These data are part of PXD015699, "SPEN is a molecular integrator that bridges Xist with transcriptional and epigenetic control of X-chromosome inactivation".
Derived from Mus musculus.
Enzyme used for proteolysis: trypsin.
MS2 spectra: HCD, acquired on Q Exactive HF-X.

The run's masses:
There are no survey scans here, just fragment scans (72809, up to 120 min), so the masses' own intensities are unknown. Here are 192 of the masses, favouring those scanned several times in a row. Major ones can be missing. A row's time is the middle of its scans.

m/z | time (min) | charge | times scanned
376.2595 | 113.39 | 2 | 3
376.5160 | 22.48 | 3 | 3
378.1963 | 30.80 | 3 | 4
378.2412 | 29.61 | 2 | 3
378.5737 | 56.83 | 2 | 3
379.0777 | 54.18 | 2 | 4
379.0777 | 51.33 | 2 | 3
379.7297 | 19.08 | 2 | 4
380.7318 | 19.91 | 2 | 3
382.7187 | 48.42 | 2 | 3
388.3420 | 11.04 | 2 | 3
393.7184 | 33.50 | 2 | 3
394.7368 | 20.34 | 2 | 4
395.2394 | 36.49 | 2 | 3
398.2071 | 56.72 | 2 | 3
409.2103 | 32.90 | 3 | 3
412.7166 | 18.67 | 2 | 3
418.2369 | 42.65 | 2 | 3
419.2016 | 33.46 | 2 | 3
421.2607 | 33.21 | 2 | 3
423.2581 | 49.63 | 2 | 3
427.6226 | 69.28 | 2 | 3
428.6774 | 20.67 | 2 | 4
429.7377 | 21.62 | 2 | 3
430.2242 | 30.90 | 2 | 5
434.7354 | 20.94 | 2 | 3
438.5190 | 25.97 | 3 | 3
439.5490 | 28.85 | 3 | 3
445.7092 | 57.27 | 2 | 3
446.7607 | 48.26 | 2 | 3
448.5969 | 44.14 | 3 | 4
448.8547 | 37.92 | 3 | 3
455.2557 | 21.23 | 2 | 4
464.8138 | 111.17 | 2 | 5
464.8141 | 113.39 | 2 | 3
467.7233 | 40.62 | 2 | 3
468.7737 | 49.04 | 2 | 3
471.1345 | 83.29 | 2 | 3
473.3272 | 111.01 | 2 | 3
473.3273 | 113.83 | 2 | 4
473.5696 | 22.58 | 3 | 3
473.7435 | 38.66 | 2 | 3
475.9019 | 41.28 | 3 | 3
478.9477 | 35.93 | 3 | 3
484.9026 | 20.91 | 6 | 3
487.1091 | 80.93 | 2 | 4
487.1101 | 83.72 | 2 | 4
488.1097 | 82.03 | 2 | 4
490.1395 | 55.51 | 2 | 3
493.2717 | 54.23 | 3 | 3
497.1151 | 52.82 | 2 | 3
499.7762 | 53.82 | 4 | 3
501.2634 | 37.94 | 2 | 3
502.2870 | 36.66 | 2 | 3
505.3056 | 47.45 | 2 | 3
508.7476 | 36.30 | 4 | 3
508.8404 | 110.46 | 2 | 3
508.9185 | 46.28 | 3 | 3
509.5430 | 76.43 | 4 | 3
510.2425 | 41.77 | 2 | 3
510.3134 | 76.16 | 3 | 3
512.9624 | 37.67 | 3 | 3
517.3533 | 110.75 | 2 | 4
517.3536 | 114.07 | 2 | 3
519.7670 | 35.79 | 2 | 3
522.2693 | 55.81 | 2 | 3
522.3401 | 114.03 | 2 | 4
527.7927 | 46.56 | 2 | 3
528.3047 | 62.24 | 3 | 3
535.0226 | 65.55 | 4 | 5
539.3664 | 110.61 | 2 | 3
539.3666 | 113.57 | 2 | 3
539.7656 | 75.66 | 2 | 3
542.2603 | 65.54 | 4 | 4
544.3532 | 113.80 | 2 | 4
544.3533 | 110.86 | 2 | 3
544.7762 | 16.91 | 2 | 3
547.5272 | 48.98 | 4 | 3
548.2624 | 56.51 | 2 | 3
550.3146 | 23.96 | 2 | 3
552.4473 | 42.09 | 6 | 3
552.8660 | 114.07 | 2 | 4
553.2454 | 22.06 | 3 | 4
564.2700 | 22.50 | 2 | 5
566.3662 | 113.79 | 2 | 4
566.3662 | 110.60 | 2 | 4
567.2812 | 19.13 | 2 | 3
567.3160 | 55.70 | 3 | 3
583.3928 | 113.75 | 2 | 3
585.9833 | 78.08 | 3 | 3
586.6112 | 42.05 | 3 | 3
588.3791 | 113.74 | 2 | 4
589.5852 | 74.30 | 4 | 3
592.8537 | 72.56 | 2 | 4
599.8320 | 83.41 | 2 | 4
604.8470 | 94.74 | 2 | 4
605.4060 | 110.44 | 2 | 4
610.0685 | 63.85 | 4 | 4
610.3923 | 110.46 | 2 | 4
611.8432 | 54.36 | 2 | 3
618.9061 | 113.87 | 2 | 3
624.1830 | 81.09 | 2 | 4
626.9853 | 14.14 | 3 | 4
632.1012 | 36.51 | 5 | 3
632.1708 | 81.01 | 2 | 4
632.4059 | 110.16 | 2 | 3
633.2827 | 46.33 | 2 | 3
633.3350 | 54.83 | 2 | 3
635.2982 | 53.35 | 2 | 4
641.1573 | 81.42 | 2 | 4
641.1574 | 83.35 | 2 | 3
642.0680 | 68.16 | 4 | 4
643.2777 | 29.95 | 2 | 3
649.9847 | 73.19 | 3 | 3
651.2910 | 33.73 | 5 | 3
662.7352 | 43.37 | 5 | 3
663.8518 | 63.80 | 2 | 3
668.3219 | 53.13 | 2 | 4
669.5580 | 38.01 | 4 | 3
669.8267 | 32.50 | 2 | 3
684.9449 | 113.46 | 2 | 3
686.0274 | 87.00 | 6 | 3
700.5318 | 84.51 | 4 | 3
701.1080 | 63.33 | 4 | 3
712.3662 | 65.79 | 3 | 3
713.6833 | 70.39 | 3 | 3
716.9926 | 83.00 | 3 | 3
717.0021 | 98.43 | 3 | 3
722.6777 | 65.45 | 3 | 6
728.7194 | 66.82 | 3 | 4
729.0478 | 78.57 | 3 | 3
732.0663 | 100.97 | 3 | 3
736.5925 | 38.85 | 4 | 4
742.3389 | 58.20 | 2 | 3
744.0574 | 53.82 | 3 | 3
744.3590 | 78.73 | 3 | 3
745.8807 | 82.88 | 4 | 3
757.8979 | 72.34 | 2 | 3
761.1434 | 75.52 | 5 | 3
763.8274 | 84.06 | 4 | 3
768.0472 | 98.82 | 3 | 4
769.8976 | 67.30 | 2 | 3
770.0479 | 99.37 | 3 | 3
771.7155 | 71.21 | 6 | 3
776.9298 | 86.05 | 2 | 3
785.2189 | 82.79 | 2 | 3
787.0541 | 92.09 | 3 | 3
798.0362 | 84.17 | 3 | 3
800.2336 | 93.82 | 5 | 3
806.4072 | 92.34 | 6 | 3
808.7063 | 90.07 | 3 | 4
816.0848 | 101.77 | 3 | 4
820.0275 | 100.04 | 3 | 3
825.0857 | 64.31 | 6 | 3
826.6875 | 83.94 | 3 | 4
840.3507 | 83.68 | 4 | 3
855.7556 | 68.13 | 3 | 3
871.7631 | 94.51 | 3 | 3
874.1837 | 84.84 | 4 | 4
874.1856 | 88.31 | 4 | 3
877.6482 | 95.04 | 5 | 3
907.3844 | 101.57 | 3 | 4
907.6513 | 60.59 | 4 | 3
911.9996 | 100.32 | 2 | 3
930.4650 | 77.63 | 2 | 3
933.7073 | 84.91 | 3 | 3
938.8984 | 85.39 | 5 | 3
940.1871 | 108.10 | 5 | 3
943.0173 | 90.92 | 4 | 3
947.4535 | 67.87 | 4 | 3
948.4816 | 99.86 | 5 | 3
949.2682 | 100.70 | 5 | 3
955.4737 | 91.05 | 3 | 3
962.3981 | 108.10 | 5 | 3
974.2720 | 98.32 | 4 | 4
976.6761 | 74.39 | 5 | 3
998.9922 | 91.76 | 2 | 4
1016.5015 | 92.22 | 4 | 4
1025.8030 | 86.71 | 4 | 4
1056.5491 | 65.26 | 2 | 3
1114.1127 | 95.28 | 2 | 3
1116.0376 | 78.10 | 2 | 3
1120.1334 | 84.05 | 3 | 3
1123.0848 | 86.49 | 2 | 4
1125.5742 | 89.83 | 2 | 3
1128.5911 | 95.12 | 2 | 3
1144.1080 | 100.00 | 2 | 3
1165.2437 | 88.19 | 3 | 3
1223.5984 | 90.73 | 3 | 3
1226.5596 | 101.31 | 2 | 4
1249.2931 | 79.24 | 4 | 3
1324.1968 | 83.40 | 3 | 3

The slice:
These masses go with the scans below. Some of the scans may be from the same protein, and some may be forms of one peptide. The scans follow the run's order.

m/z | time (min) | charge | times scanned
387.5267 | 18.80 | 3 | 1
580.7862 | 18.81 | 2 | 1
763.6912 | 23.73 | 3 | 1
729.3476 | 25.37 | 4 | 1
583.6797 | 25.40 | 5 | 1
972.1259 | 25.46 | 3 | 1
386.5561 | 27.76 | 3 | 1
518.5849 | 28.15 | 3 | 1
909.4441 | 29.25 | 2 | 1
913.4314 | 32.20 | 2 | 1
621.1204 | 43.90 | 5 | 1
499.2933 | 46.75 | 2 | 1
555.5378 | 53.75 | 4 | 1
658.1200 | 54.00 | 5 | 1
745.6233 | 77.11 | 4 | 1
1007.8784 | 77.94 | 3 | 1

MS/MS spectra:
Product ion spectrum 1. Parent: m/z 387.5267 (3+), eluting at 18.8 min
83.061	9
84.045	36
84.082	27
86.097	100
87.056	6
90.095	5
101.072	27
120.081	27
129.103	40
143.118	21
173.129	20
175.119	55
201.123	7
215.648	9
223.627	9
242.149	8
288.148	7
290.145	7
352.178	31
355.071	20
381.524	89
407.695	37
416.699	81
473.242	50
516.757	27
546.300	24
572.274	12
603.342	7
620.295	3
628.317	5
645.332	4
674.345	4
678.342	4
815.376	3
Peptide call: QSLEQERDR
Conf.: almost certain
Identified fragments:
83.061	9	?
84.045	36	E-H2O immonium
84.082	27	?
86.097	100	L/I immonium
87.056	6	?
90.095	5	?
101.072	27	a1
120.081	27	?
129.103	40	?
143.118	21	?
173.129	20	internal SL-CO
175.119	55	y1
201.123	7	internal SL
215.648	9	?
223.627	9	y3^2+
242.149	8	?
288.148	7	y4^2+
290.145	7	y2
352.178	31	y5^2+
355.071	20	?
381.524	89	parent-H2O^3+
407.695	37	y6-H2O^2+
416.699	81	y6^2+
473.242	50	y7^2+
516.757	27	y8^2+
546.300	24	?
572.274	12	?
603.342	7	?
620.295	3	?
628.317	5	?
645.332	4	?
674.345	4	?
678.342	4	?
815.376	3	?

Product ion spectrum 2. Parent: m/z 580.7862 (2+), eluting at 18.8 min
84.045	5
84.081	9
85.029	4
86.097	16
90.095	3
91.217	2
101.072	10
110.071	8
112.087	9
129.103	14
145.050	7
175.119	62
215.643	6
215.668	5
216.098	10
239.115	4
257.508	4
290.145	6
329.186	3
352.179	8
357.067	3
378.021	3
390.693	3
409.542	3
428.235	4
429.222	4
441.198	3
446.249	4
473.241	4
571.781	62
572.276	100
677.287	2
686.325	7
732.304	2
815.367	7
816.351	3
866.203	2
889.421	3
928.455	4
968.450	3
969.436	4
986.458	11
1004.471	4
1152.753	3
The same neutral mass as scan 1, at another charge and at about the same time. Shared peaks include scan 1's y1, y2, y5^2+ and y7^2+.
Peptide call: QSLEQERDR
Conf.: almost certain
Identified fragments:
84.045	5	E-H2O immonium
84.081	9	?
85.029	4	?
86.097	16	L/I immonium
90.095	3	?
91.217	2	?
101.072	10	a1
110.071	8	?
112.087	9	R-NH3 immonium
129.103	14	?
145.050	7	?
175.119	62	y1
215.643	6	?
215.668	5	?
216.098	10	b2
239.115	4	?
257.508	4	?
290.145	6	y2
329.186	3	b3
352.179	8	y5^2+
357.067	3	?
378.021	3	?
390.693	3	?
409.542	3	?
428.235	4	y3-H2O
429.222	4	y3-NH3
441.198	3	b4-NH3
446.249	4	y3
473.241	4	y7^2+
571.781	62	parent-H2O^2+
572.276	100	parent-NH3^2+
677.287	2	?
686.325	7	y5-NH3
732.304	2	?
815.367	7	y6-NH3
816.351	3	?
866.203	2	?
889.421	3	?
928.455	4	y7-NH3
968.450	3	b8-H2O
969.436	4	b8-NH3
986.458	11	b8
1004.471	4	?
1152.753	3	?

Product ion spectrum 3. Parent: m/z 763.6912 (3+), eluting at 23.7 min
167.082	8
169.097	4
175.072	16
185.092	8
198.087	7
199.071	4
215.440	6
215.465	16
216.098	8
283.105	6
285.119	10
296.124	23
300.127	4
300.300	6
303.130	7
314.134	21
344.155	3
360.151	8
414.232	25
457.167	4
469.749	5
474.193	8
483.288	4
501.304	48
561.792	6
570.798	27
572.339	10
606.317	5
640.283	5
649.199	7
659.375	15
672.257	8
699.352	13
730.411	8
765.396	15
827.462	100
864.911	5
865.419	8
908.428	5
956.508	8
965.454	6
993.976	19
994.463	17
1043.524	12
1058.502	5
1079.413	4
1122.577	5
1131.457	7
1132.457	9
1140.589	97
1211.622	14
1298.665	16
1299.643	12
Peptide call: SSQGNSSNTQSAPSEPASAPKEK
Conf.: almost certain
Identified fragments:
167.082	8	internal PS-H2O
169.097	4	internal AP
175.072	16	b2
185.092	8	internal PS
198.087	7	internal SQ-H2O
199.071	4	?
215.440	6	?
215.465	16	?
216.098	8	internal SQ
283.105	6	?
285.119	10	b3-H2O
296.124	23	internal PSE-H2O
300.127	4	?
300.300	6	?
303.130	7	b3
314.134	21	internal PSE
344.155	3	internal NTQ
360.151	8	b4
414.232	25	y8^2+
457.167	4	b5-NH3
469.749	5	y9-H2O^2+
474.193	8	b5
483.288	4	y4-H2O
501.304	48	y4
561.792	6	y11-H2O^2+
570.798	27	y11^2+
572.339	10	y5
606.317	5	y12^2+
640.283	5	?
649.199	7	?
659.375	15	y6
672.257	8	?
699.352	13	?
730.411	8	y7
765.396	15	?
827.462	100	y8
864.911	5	y17^2+
865.419	8	y17^2+ 13C
908.428	5	y18^2+
956.508	8	y9
965.454	6	y19^2+
993.976	19	y20^2+
994.463	17	?
1043.524	12	y10
1058.502	5	?
1079.413	4	?
1122.577	5	y11-H2O
1131.457	7	b12-H2O
1132.457	9	b12-NH3
1140.589	97	y11
1211.622	14	y12
1298.665	16	y13
1299.643	12	?

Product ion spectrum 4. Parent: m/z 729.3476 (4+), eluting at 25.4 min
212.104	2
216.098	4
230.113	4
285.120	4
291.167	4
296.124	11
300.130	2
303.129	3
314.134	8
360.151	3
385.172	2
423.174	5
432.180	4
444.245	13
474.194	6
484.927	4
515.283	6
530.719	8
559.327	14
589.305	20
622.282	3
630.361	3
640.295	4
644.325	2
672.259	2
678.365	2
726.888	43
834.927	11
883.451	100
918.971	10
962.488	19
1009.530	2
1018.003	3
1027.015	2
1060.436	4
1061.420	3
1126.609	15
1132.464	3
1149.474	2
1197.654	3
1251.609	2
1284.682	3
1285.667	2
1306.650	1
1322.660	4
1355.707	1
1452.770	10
Compared with scan 3, the neutral mass is about 625.31 Da heavier. Recurring here: scan 3's b3, b4 and b5. Shifted by that mass: scan 3's y4 to 1126.609 (y10 here), y5 to 1197.654 (y11 here), y6 to 1284.682 (y12 here), y7 to 1355.707 (y13 here), y8 to 1452.770 (y14 here).
Peptide call: SSQGNSSNTQSAPSEPASAPKEKEAPAEK
Conf.: almost certain
Identified fragments:
212.104	2	internal TQ-H2O
216.098	4	internal SQ
230.113	4	internal TQ
285.120	4	b3-H2O
291.167	4	?
296.124	11	internal PSE-H2O
300.130	2	internal QGN
303.129	3	b3
314.134	8	internal PSE
360.151	3	b4
385.172	2	internal APSE
423.174	5	?
432.180	4	?
444.245	13	y4
474.194	6	b5
484.927	4	y14^3+
515.283	6	y5
530.719	8	?
559.327	14	?
589.305	20	y17^3+
622.282	3	?
630.361	3	?
640.295	4	?
644.325	2	y6
672.259	2	?
678.365	2	y13^2+
726.888	43	y14^2+
834.927	11	y16^2+
883.451	100	y17^2+
918.971	10	y18^2+
962.488	19	y19^2+
1009.530	2	?
1018.003	3	y20-NH3^2+
1027.015	2	?
1060.436	4	b11-H2O
1061.420	3	b11-NH3
1126.609	15	y10
1132.464	3	?
1149.474	2	b12
1197.654	3	y11
1251.609	2	?
1284.682	3	y12
1285.667	2	?
1306.650	1	?
1322.660	4	?
1355.707	1	y13
1452.770	10	y14

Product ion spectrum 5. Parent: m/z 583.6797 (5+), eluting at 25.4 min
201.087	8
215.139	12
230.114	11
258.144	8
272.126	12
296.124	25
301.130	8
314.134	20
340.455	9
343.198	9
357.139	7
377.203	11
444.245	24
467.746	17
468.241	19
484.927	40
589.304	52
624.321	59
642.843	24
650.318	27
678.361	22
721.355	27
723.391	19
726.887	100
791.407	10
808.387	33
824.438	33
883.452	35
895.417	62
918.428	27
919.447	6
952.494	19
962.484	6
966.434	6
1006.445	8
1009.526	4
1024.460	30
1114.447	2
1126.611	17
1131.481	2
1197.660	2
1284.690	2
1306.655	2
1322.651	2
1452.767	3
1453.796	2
The same neutral mass as scan 4, at another charge and at about the same time. Recurring here: scan 4's y10, y13^2+, y14, y14^2+, y14^3+, y17^2+, y17^3+ and y19^2+.
Peptide call: SSQGNSSNTQSAPSEPASAPKEKEAPAEK
Conf.: highly likely
Identified fragments:
201.087	8	?
215.139	12	?
230.114	11	internal ASA
258.144	8	y5^2+
272.126	12	?
296.124	25	internal PSE-H2O
301.130	8	?
314.134	20	internal PSE
340.455	9	?
343.198	9	?
357.139	7	?
377.203	11	?
444.245	24	y4
467.746	17	?
468.241	19	?
484.927	40	y14^3+
589.304	52	y17^3+
624.321	59	?
642.843	24	y12^2+
650.318	27	?
678.361	22	y13^2+
721.355	27	?
723.391	19	?
726.887	100	y14^2+
791.407	10	y15^2+
808.387	33	?
824.438	33	?
883.452	35	y17^2+
895.417	62	?
918.428	27	?
919.447	6	?
952.494	19	?
962.484	6	y19^2+
966.434	6	?
1006.445	8	?
1009.526	4	?
1024.460	30	?
1114.447	2	?
1126.611	17	y10
1131.481	2	?
1197.660	2	?
1284.690	2	?
1306.655	2	?
1322.651	2	?
1452.767	3	y14
1453.796	2	?
Probable second peptide in the scan: AAESSAMAATEK (2+, m/z 583.77): b3 272.126, y3 377.203, y6 650.318, y7 721.355, y8 808.387, y9 895.417, y10 1024.460

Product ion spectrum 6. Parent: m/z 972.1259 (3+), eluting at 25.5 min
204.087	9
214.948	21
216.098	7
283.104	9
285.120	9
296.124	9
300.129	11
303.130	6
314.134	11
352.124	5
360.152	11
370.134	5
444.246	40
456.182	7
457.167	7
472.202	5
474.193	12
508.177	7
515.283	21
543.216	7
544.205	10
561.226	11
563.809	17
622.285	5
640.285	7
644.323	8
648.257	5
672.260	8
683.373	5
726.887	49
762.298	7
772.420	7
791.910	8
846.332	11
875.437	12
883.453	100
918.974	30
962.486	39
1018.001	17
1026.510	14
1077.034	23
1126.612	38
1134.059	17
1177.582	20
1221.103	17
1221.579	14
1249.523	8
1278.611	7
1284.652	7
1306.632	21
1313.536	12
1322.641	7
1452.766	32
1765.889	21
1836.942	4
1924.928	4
The same neutral mass as scan 4, in a different charge state and at about the same time. Shared peaks include that scan's y5, y6, y10, y14, y14^2+, y17^2+, y18^2+ and y19^2+.
Peptide call: SSQGNSSNTQSAPSEPASAPKEKEAPAEK
Conf.: almost certain
Identified fragments:
204.087	9	?
214.948	21	?
216.098	7	internal SQ
283.104	9	?
285.120	9	b3-H2O
296.124	9	internal PSE-H2O
300.129	11	internal QGN
303.130	6	b3
314.134	11	internal PSE
352.124	5	?
360.152	11	b4
370.134	5	?
444.246	40	y4
456.182	7	b5-H2O
457.167	7	b5-NH3
472.202	5	?
474.193	12	b5
508.177	7	?
515.283	21	y5
543.216	7	b6-H2O
544.205	10	b6-NH3
561.226	11	b6
563.809	17	y10^2+
622.285	5	?
640.285	7	?
644.323	8	y6
648.257	5	b7
672.260	8	?
683.373	5	internal PKEKEA
726.887	49	y14^2+
762.298	7	b8
772.420	7	y7
791.910	8	?
846.332	11	b9-NH3
875.437	12	?
883.453	100	y17^2+
918.974	30	y18^2+
962.486	39	y19^2+
1018.001	17	y20-NH3^2+
1026.510	14	y20^2+
1077.034	23	y21^2+
1126.612	38	y10
1134.059	17	y22^2+
1177.582	20	y23^2+
1221.103	17	y24^2+
1221.579	14	?
1249.523	8	?
1278.611	7	?
1284.652	7	?
1306.632	21	y26^2+
1313.536	12	?
1322.641	7	?
1452.766	32	y14
1765.889	21	y17
1836.942	4	y18
1924.928	4	?

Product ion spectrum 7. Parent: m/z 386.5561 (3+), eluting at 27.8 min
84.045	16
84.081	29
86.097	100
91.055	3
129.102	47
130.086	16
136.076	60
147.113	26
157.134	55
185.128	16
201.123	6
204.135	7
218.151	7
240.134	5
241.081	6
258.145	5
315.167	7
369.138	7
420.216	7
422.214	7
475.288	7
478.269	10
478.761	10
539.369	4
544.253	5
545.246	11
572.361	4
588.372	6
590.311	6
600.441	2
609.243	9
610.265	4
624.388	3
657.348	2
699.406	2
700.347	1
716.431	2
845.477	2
Peptide call: ALQEQLEKAK
Conf.: almost certain
Identified fragments:
84.045	16	E-H2O immonium
84.081	29	K-NH3 immonium
86.097	100	L/I immonium
91.055	3	?
129.102	47	y1-H2O
130.086	16	y1-NH3
136.076	60	?
147.113	26	y1
157.134	55	a2
185.128	16	b2
201.123	6	y2-NH3
204.135	7	?
218.151	7	y2
240.134	5	internal EK-H2O
241.081	6	?
258.145	5	internal EK
315.167	7	?
369.138	7	?
420.216	7	?
422.214	7	?
475.288	7	y4
478.269	10	y8-H2O^2+
478.761	10	y8-NH3^2+
539.369	4	?
544.253	5	?
545.246	11	?
572.361	4	?
588.372	6	y5
590.311	6	?
600.441	2	?
609.243	9	?
610.265	4	?
624.388	3	?
657.348	2	?
699.406	2	y6-NH3
700.347	1	?
716.431	2	y6
845.477	2	y7

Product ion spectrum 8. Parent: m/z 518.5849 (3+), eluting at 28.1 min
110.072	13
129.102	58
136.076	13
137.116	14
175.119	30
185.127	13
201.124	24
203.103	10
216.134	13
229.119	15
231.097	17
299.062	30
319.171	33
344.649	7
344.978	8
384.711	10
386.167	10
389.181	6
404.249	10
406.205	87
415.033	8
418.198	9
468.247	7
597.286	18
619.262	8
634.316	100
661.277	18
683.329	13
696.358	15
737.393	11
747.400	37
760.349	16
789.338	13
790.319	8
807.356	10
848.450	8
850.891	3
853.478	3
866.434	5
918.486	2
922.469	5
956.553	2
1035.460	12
Peptide call: SKDSSNSTLDLSGSR
Conf.: almost certain
Identified fragments:
110.072	13	?
129.102	58	?
136.076	13	?
137.116	14	?
175.119	30	y1
185.127	13	?
201.124	24	internal LS
203.103	10	?
216.134	13	b2
229.119	15	internal LD
231.097	17	?
299.062	30	?
319.171	33	y3
344.649	7	b7-H2O^2+
344.978	8	?
384.711	10	?
386.167	10	?
389.181	6	y4-NH3
404.249	10	?
406.205	87	y4
415.033	8	?
418.198	9	b4
468.247	7	y9^2+
597.286	18	?
619.262	8	b6
634.316	100	y6
661.277	18	?
683.329	13	?
696.358	15	?
737.393	11	?
747.400	37	y7
760.349	16	?
789.338	13	b8-H2O
790.319	8	b8-NH3
807.356	10	b8
848.450	8	y8
850.891	3	?
853.478	3	?
866.434	5	?
918.486	2	?
922.469	5	?
956.553	2	?
1035.460	12	b10

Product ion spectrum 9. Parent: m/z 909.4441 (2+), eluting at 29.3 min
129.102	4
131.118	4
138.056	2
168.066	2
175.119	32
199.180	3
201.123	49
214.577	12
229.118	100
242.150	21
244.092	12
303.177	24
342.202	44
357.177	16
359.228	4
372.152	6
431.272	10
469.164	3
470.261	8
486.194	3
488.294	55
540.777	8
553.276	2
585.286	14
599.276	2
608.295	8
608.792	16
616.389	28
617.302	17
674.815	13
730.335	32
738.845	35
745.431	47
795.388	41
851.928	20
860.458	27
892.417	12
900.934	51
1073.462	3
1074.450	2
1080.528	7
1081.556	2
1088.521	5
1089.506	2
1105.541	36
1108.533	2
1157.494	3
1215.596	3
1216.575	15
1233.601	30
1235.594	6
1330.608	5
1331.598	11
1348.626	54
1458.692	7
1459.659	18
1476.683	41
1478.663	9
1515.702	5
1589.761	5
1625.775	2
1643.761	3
Peptide call: DLIQDQNMDEKGKQR
Conf.: almost certain
Identified fragments:
129.102	4	?
131.118	4	?
138.056	2	?
168.066	2	?
175.119	32	y1
199.180	3	?
201.123	49	a2
214.577	12	?
229.118	100	b2
242.150	21	internal IQ
244.092	12	internal QD
303.177	24	y2
342.202	44	b3
357.177	16	internal IQD
359.228	4	?
372.152	6	internal QDQ
431.272	10	y3
469.164	3	?
470.261	8	b4
486.194	3	internal QDQN
488.294	55	y4
540.777	8	?
553.276	2	y9^2+
585.286	14	b5
599.276	2	?
608.295	8	y10-H2O^2+
608.792	16	y10-NH3^2+
616.389	28	y5
617.302	17	y10^2+
674.815	13	y11^2+
730.335	32	y12-NH3^2+
738.845	35	y12^2+
745.431	47	y6
795.388	41	y13^2+
851.928	20	y14^2+
860.458	27	y7
892.417	12	?
900.934	51	parent-NH3^2+
1073.462	3	b9
1074.450	2	?
1080.528	7	?
1081.556	2	?
1088.521	5	y9-NH3
1089.506	2	?
1105.541	36	y9
1108.533	2	?
1157.494	3	?
1215.596	3	y10-H2O
1216.575	15	y10-NH3
1233.601	30	y10
1235.594	6	?
1330.608	5	?
1331.598	11	y11-NH3
1348.626	54	y11
1458.692	7	?
1459.659	18	y12-NH3
1476.683	41	y12
1478.663	9	?
1515.702	5	b13
1589.761	5	y13
1625.775	2	?
1643.761	3	b14

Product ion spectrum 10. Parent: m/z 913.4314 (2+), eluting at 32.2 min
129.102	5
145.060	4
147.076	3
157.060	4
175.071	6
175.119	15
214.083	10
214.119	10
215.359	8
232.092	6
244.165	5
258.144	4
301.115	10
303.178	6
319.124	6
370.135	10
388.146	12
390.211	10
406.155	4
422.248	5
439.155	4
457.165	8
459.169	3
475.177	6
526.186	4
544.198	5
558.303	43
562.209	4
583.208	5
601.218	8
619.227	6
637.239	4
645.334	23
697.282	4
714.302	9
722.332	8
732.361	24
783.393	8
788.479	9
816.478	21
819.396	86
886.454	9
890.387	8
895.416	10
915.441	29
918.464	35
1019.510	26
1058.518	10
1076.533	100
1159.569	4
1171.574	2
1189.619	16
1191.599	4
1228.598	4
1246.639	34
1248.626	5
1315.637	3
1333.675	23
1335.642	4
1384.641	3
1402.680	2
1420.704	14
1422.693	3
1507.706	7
Peptide call: SSGSSSSGLGTVSSSPASQR
Conf.: almost certain
Identified fragments:
129.102	5	?
145.060	4	internal SG
147.076	3	a2
157.060	4	b2-H2O
175.071	6	b2
175.119	15	y1
214.083	10	b3-H2O
214.119	10	?
215.359	8	?
232.092	6	b3
244.165	5	?
258.144	4	internal SGL
301.115	10	b4-H2O
303.178	6	y2
319.124	6	b4
370.135	10	?
388.146	12	b5-H2O
390.211	10	y3
406.155	4	b5
422.248	5	?
439.155	4	?
457.165	8	?
459.169	3	?
475.177	6	b6-H2O
526.186	4	?
544.198	5	?
558.303	43	y5
562.209	4	b7-H2O
583.208	5	?
601.218	8	?
619.227	6	b8-H2O
637.239	4	b8
645.334	23	y6
697.282	4	?
714.302	9	?
722.332	8	?
732.361	24	y7
783.393	8	?
788.479	9	?
816.478	21	?
819.396	86	y8
886.454	9	?
890.387	8	b11-H2O
895.416	10	?
915.441	29	?
918.464	35	y9
1019.510	26	y10
1058.518	10	y11-H2O
1076.533	100	y11
1159.569	4	?
1171.574	2	?
1189.619	16	y12
1191.599	4	?
1228.598	4	?
1246.639	34	y13
1248.626	5	?
1315.637	3	?
1333.675	23	y14
1335.642	4	?
1384.641	3	?
1402.680	2	y15-H2O
1420.704	14	y15
1422.693	3	?
1507.706	7	?

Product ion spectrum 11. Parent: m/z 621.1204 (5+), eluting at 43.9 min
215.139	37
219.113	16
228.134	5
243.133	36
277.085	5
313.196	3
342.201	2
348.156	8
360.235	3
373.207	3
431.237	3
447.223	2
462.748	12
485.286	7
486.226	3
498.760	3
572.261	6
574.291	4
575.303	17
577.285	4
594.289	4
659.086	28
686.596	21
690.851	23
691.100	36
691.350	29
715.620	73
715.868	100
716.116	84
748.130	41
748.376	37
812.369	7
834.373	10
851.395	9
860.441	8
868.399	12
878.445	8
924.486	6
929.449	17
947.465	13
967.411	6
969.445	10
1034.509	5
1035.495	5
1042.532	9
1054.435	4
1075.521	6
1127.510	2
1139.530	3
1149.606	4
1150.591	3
Peptide call: no peptide assigned

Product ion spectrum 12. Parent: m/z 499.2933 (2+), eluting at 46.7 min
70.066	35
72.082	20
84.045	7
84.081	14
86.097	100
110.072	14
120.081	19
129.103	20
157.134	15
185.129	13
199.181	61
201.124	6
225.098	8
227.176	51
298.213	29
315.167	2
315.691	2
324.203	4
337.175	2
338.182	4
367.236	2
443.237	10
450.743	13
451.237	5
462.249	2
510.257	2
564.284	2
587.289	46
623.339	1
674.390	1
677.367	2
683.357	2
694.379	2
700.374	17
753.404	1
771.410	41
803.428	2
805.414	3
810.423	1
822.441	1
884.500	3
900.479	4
Peptide call: LLALSGPGGGR
Conf.: almost certain
Identified fragments:
70.066	35	P immonium
72.082	20	?
84.045	7	?
84.081	14	?
86.097	100	L/I immonium
110.072	14	?
120.081	19	?
129.103	20	?
157.134	15	internal LA-CO
185.129	13	internal LA
199.181	61	a2
201.124	6	internal LS
225.098	8	?
227.176	51	b2
298.213	29	b3
315.167	2	?
315.691	2	?
324.203	4	?
337.175	2	?
338.182	4	?
367.236	2	?
443.237	10	y5
450.743	13	?
451.237	5	?
462.249	2	?
510.257	2	?
564.284	2	?
587.289	46	y7
623.339	1	?
674.390	1	?
677.367	2	?
683.357	2	?
694.379	2	?
700.374	17	y8
753.404	1	y9-H2O
771.410	41	y9
803.428	2	?
805.414	3	?
810.423	1	?
822.441	1	?
884.500	3	y10
900.479	4	?

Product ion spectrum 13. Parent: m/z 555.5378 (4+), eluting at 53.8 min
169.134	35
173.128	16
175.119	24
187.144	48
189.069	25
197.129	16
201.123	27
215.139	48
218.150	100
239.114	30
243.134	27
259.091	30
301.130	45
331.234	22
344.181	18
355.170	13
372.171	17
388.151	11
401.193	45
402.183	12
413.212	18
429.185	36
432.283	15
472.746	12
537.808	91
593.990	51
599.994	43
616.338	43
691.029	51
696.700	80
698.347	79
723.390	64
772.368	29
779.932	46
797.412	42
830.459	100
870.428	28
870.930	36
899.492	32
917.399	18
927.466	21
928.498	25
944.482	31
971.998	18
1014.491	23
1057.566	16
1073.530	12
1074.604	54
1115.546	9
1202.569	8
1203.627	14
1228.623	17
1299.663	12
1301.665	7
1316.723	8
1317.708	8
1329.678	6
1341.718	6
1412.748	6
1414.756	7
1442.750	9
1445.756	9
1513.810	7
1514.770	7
Peptide call: MGAYHTIELEPNRQFTLAK
Conf.: almost certain
Identified fragments:
169.134	35	?
173.128	16	?
175.119	24	?
187.144	48	?
189.069	25	b2
197.129	16	?
201.123	27	y2-NH3
215.139	48	?
218.150	100	y2
239.114	30	?
243.134	27	?
259.091	30	?
301.130	45	?
331.234	22	y3
344.181	18	internal TIE
355.170	13	?
372.171	17	?
388.151	11	?
401.193	45	?
402.183	12	?
413.212	18	?
429.185	36	internal GAYH
432.283	15	y4
472.746	12	?
537.808	91	y9^2+
593.990	51	?
599.994	43	?
616.338	43	?
691.029	51	?
696.700	80	y18^3+
698.347	79	?
723.390	64	y12^2+
772.368	29	?
779.932	46	y13^2+
797.412	42	?
830.459	100	y14^2+
870.428	28	?
870.930	36	?
899.492	32	?
917.399	18	?
927.466	21	?
928.498	25	?
944.482	31	?
971.998	18	y16-NH3^2+
1014.491	23	?
1057.566	16	?
1073.530	12	?
1074.604	54	y9
1115.546	9	?
1202.569	8	?
1203.627	14	?
1228.623	17	?
1299.663	12	?
1301.665	7	?
1316.723	8	y11
1317.708	8	?
1329.678	6	?
1341.718	6	?
1412.748	6	?
1414.756	7	?
1442.750	9	?
1445.756	9	?
1513.810	7	?
1514.770	7	?

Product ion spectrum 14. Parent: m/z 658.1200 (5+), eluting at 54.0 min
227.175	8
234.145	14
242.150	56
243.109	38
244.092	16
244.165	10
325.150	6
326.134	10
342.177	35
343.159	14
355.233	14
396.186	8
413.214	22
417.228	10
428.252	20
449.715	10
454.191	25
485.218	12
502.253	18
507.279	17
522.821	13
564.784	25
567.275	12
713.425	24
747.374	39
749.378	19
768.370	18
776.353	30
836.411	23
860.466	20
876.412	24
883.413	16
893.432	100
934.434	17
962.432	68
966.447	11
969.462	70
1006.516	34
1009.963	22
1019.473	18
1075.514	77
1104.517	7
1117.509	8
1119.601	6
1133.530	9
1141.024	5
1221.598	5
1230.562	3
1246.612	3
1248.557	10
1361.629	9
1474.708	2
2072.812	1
Peptide call: SKDSSNSTLDLSGSRETPSSMLLGSNQSSVSK
Conf.: highly likely
Identified fragments:
227.175	8	?
234.145	14	y2
242.150	56	?
243.109	38	?
244.092	16	?
244.165	10	?
325.150	6	?
326.134	10	?
342.177	35	?
343.159	14	?
355.233	14	?
396.186	8	?
413.214	22	?
417.228	10	?
428.252	20	?
449.715	10	?
454.191	25	?
485.218	12	?
502.253	18	?
507.279	17	y5
522.821	13	?
564.784	25	?
567.275	12	?
713.425	24	?
747.374	39	?
749.378	19	y7
768.370	18	b15^2+
776.353	30	?
836.411	23	y8
860.466	20	?
876.412	24	?
883.413	16	b17^2+
893.432	100	y9
934.434	17	?
962.432	68	?
966.447	11	b19-H2O^2+
969.462	70	?
1006.516	34	y10
1009.963	22	b20-H2O^2+
1019.473	18	?
1075.514	77	?
1104.517	7	?
1117.509	8	?
1119.601	6	y11
1133.530	9	?
1141.024	5	b22^2+
1221.598	5	?
1230.562	3	?
1246.612	3	?
1248.557	10	?
1361.629	9	b14-H2O
1474.708	2	?
2072.812	1	?

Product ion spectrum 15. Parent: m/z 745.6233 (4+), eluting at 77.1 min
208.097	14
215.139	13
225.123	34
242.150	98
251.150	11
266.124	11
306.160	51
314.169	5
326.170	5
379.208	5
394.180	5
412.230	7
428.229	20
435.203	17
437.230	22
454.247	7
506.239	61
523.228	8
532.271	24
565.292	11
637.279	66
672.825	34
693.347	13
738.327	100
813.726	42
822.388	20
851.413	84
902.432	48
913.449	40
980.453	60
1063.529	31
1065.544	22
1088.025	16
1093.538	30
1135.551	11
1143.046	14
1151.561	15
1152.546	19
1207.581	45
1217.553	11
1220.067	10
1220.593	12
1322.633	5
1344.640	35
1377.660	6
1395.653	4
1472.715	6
Peptide call: LQWLHQQELAEMKHNLELTMAEMR
Conf.: almost certain
Identified fragments:
208.097	14	?
215.139	13	internal LT
225.123	34	b2-NH3
242.150	98	b2
251.150	11	internal LH
266.124	11	internal HQ
306.160	51	y2
314.169	5	internal ELA
326.170	5	?
379.208	5	internal LHQ
394.180	5	?
412.230	7	?
428.229	20	b3
435.203	17	y3
437.230	22	internal WLH
454.247	7	?
506.239	61	y4
523.228	8	internal HQQE
532.271	24	b8^2+
565.292	11	internal QWLH
637.279	66	y5
672.825	34	y11^2+
693.347	13	?
738.327	100	y6
813.726	42	y20^3+
822.388	20	?
851.413	84	y7
902.432	48	y15^2+
913.449	40	y22^3+
980.453	60	y8
1063.529	31	b8
1065.544	22	?
1088.025	16	?
1093.538	30	y9
1135.551	11	?
1143.046	14	y19-NH3^2+
1151.561	15	y19^2+
1152.546	19	?
1207.581	45	y10
1217.553	11	?
1220.067	10	?
1220.593	12	?
1322.633	5	?
1344.640	35	y11
1377.660	6	?
1395.653	4	?
1472.715	6	?

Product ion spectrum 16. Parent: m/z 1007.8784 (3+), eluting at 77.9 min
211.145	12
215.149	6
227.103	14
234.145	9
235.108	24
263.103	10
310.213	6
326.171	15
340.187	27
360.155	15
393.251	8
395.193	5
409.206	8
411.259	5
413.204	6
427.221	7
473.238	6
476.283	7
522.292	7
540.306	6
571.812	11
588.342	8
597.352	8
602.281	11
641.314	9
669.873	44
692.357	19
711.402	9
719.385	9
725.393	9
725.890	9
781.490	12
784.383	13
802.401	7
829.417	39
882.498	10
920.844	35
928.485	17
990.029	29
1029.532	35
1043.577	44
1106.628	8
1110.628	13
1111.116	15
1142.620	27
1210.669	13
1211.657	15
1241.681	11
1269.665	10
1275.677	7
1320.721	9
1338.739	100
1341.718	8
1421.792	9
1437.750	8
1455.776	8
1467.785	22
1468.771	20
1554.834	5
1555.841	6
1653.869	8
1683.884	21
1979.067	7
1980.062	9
Peptide call: DFPLESIKLPEVSVEPVLTVHSENKSK
Conf.: almost certain
Identified fragments:
211.145	12	internal PL
215.149	6	?
227.103	14	internal PE
234.145	9	y2
235.108	24	a2
263.103	10	b2
310.213	6	internal PVL
326.171	15	internal PEV
340.187	27	internal PLE
360.155	15	b3
393.251	8	?
395.193	5	?
409.206	8	?
411.259	5	internal PVLT
413.204	6	internal PEVS
427.221	7	internal PLES
473.238	6	b4
476.283	7	y4
522.292	7	b9^2+
540.306	6	internal PLESI
571.812	11	y10^2+
588.342	8	?
597.352	8	?
602.281	11	b5
641.314	9	internal PEVSVE
669.873	44	y12^2+
692.357	19	y6
711.402	9	?
719.385	9	b13-H2O^2+
725.393	9	y13-H2O^2+
725.890	9	y13-NH3^2+
781.490	12	?
784.383	13	b7-H2O
802.401	7	b7
829.417	39	y7
882.498	10	?
920.844	35	?
928.485	17	y8
990.029	29	y18^2+
1029.532	35	y9
1043.577	44	b9
1106.628	8	?
1110.628	13	y20^2+
1111.116	15	?
1142.620	27	y10
1210.669	13	y22^2+
1211.657	15	?
1241.681	11	y11
1269.665	10	b11
1275.677	7	?
1320.721	9	y12-H2O
1338.739	100	y12
1341.718	8	?
1421.792	9	?
1437.750	8	b13-H2O
1455.776	8	b13
1467.785	22	y13
1468.771	20	?
1554.834	5	b14
1555.841	6	b14 13C
1653.869	8	y15
1683.884	21	b15
1979.067	7	y18
1980.062	9	y18 13C

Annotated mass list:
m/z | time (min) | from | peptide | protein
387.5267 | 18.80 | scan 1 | QSLEQERDR | Zmynd8
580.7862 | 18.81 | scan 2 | QSLEQERDR | Zmynd8
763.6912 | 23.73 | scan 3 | SSQGNSSNTQSAPSEPASAPKEK | Zmynd8
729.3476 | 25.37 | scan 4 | SSQGNSSNTQSAPSEPASAPKEKEAPAEK | Zmynd8
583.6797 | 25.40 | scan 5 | SSQGNSSNTQSAPSEPASAPKEKEAPAEK | Zmynd8
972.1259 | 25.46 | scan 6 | SSQGNSSNTQSAPSEPASAPKEKEAPAEK | Zmynd8
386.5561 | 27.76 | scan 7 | ALQEQLEKAK | Pnn
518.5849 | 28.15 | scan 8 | SKDSSNSTLDLSGSR | Zmynd8
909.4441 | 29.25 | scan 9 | DLIQDQNMDEKGKQR | Pnn
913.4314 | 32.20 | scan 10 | SSGSSSSGLGTVSSSPASQR | Phf8
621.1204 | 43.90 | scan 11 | unknown | -
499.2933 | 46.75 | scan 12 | LLALSGPGGGR | Pnn
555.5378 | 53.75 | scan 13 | MGAYHTIELEPNRQFTLAK | Pelo
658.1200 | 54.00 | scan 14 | SKDSSNSTLDLSGSRETPSSMLLGSNQSSVSK | Zmynd8
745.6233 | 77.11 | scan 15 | LQWLHQQELAEMKHNLELTMAEMR | Zmynd8
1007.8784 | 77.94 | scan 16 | DFPLESIKLPEVSVEPVLTVHSENKSK | Pnn

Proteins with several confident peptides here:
- Scans 1, 2, 3, 4, 5, 6, 8, 14 and 15: 6 peptides of Zinc finger, MYND-type containing 8 (Zmynd8, A2A482). These scans cover residues 957-989 and 1072-1132 of its 1206 residues.
- Scans 7, 9, 12 and 16: 4 peptides of Pinin (Pnn, O35691). These scans cover residues 7-16, 44-54, 126-140 and 537-563 of its 725 residues.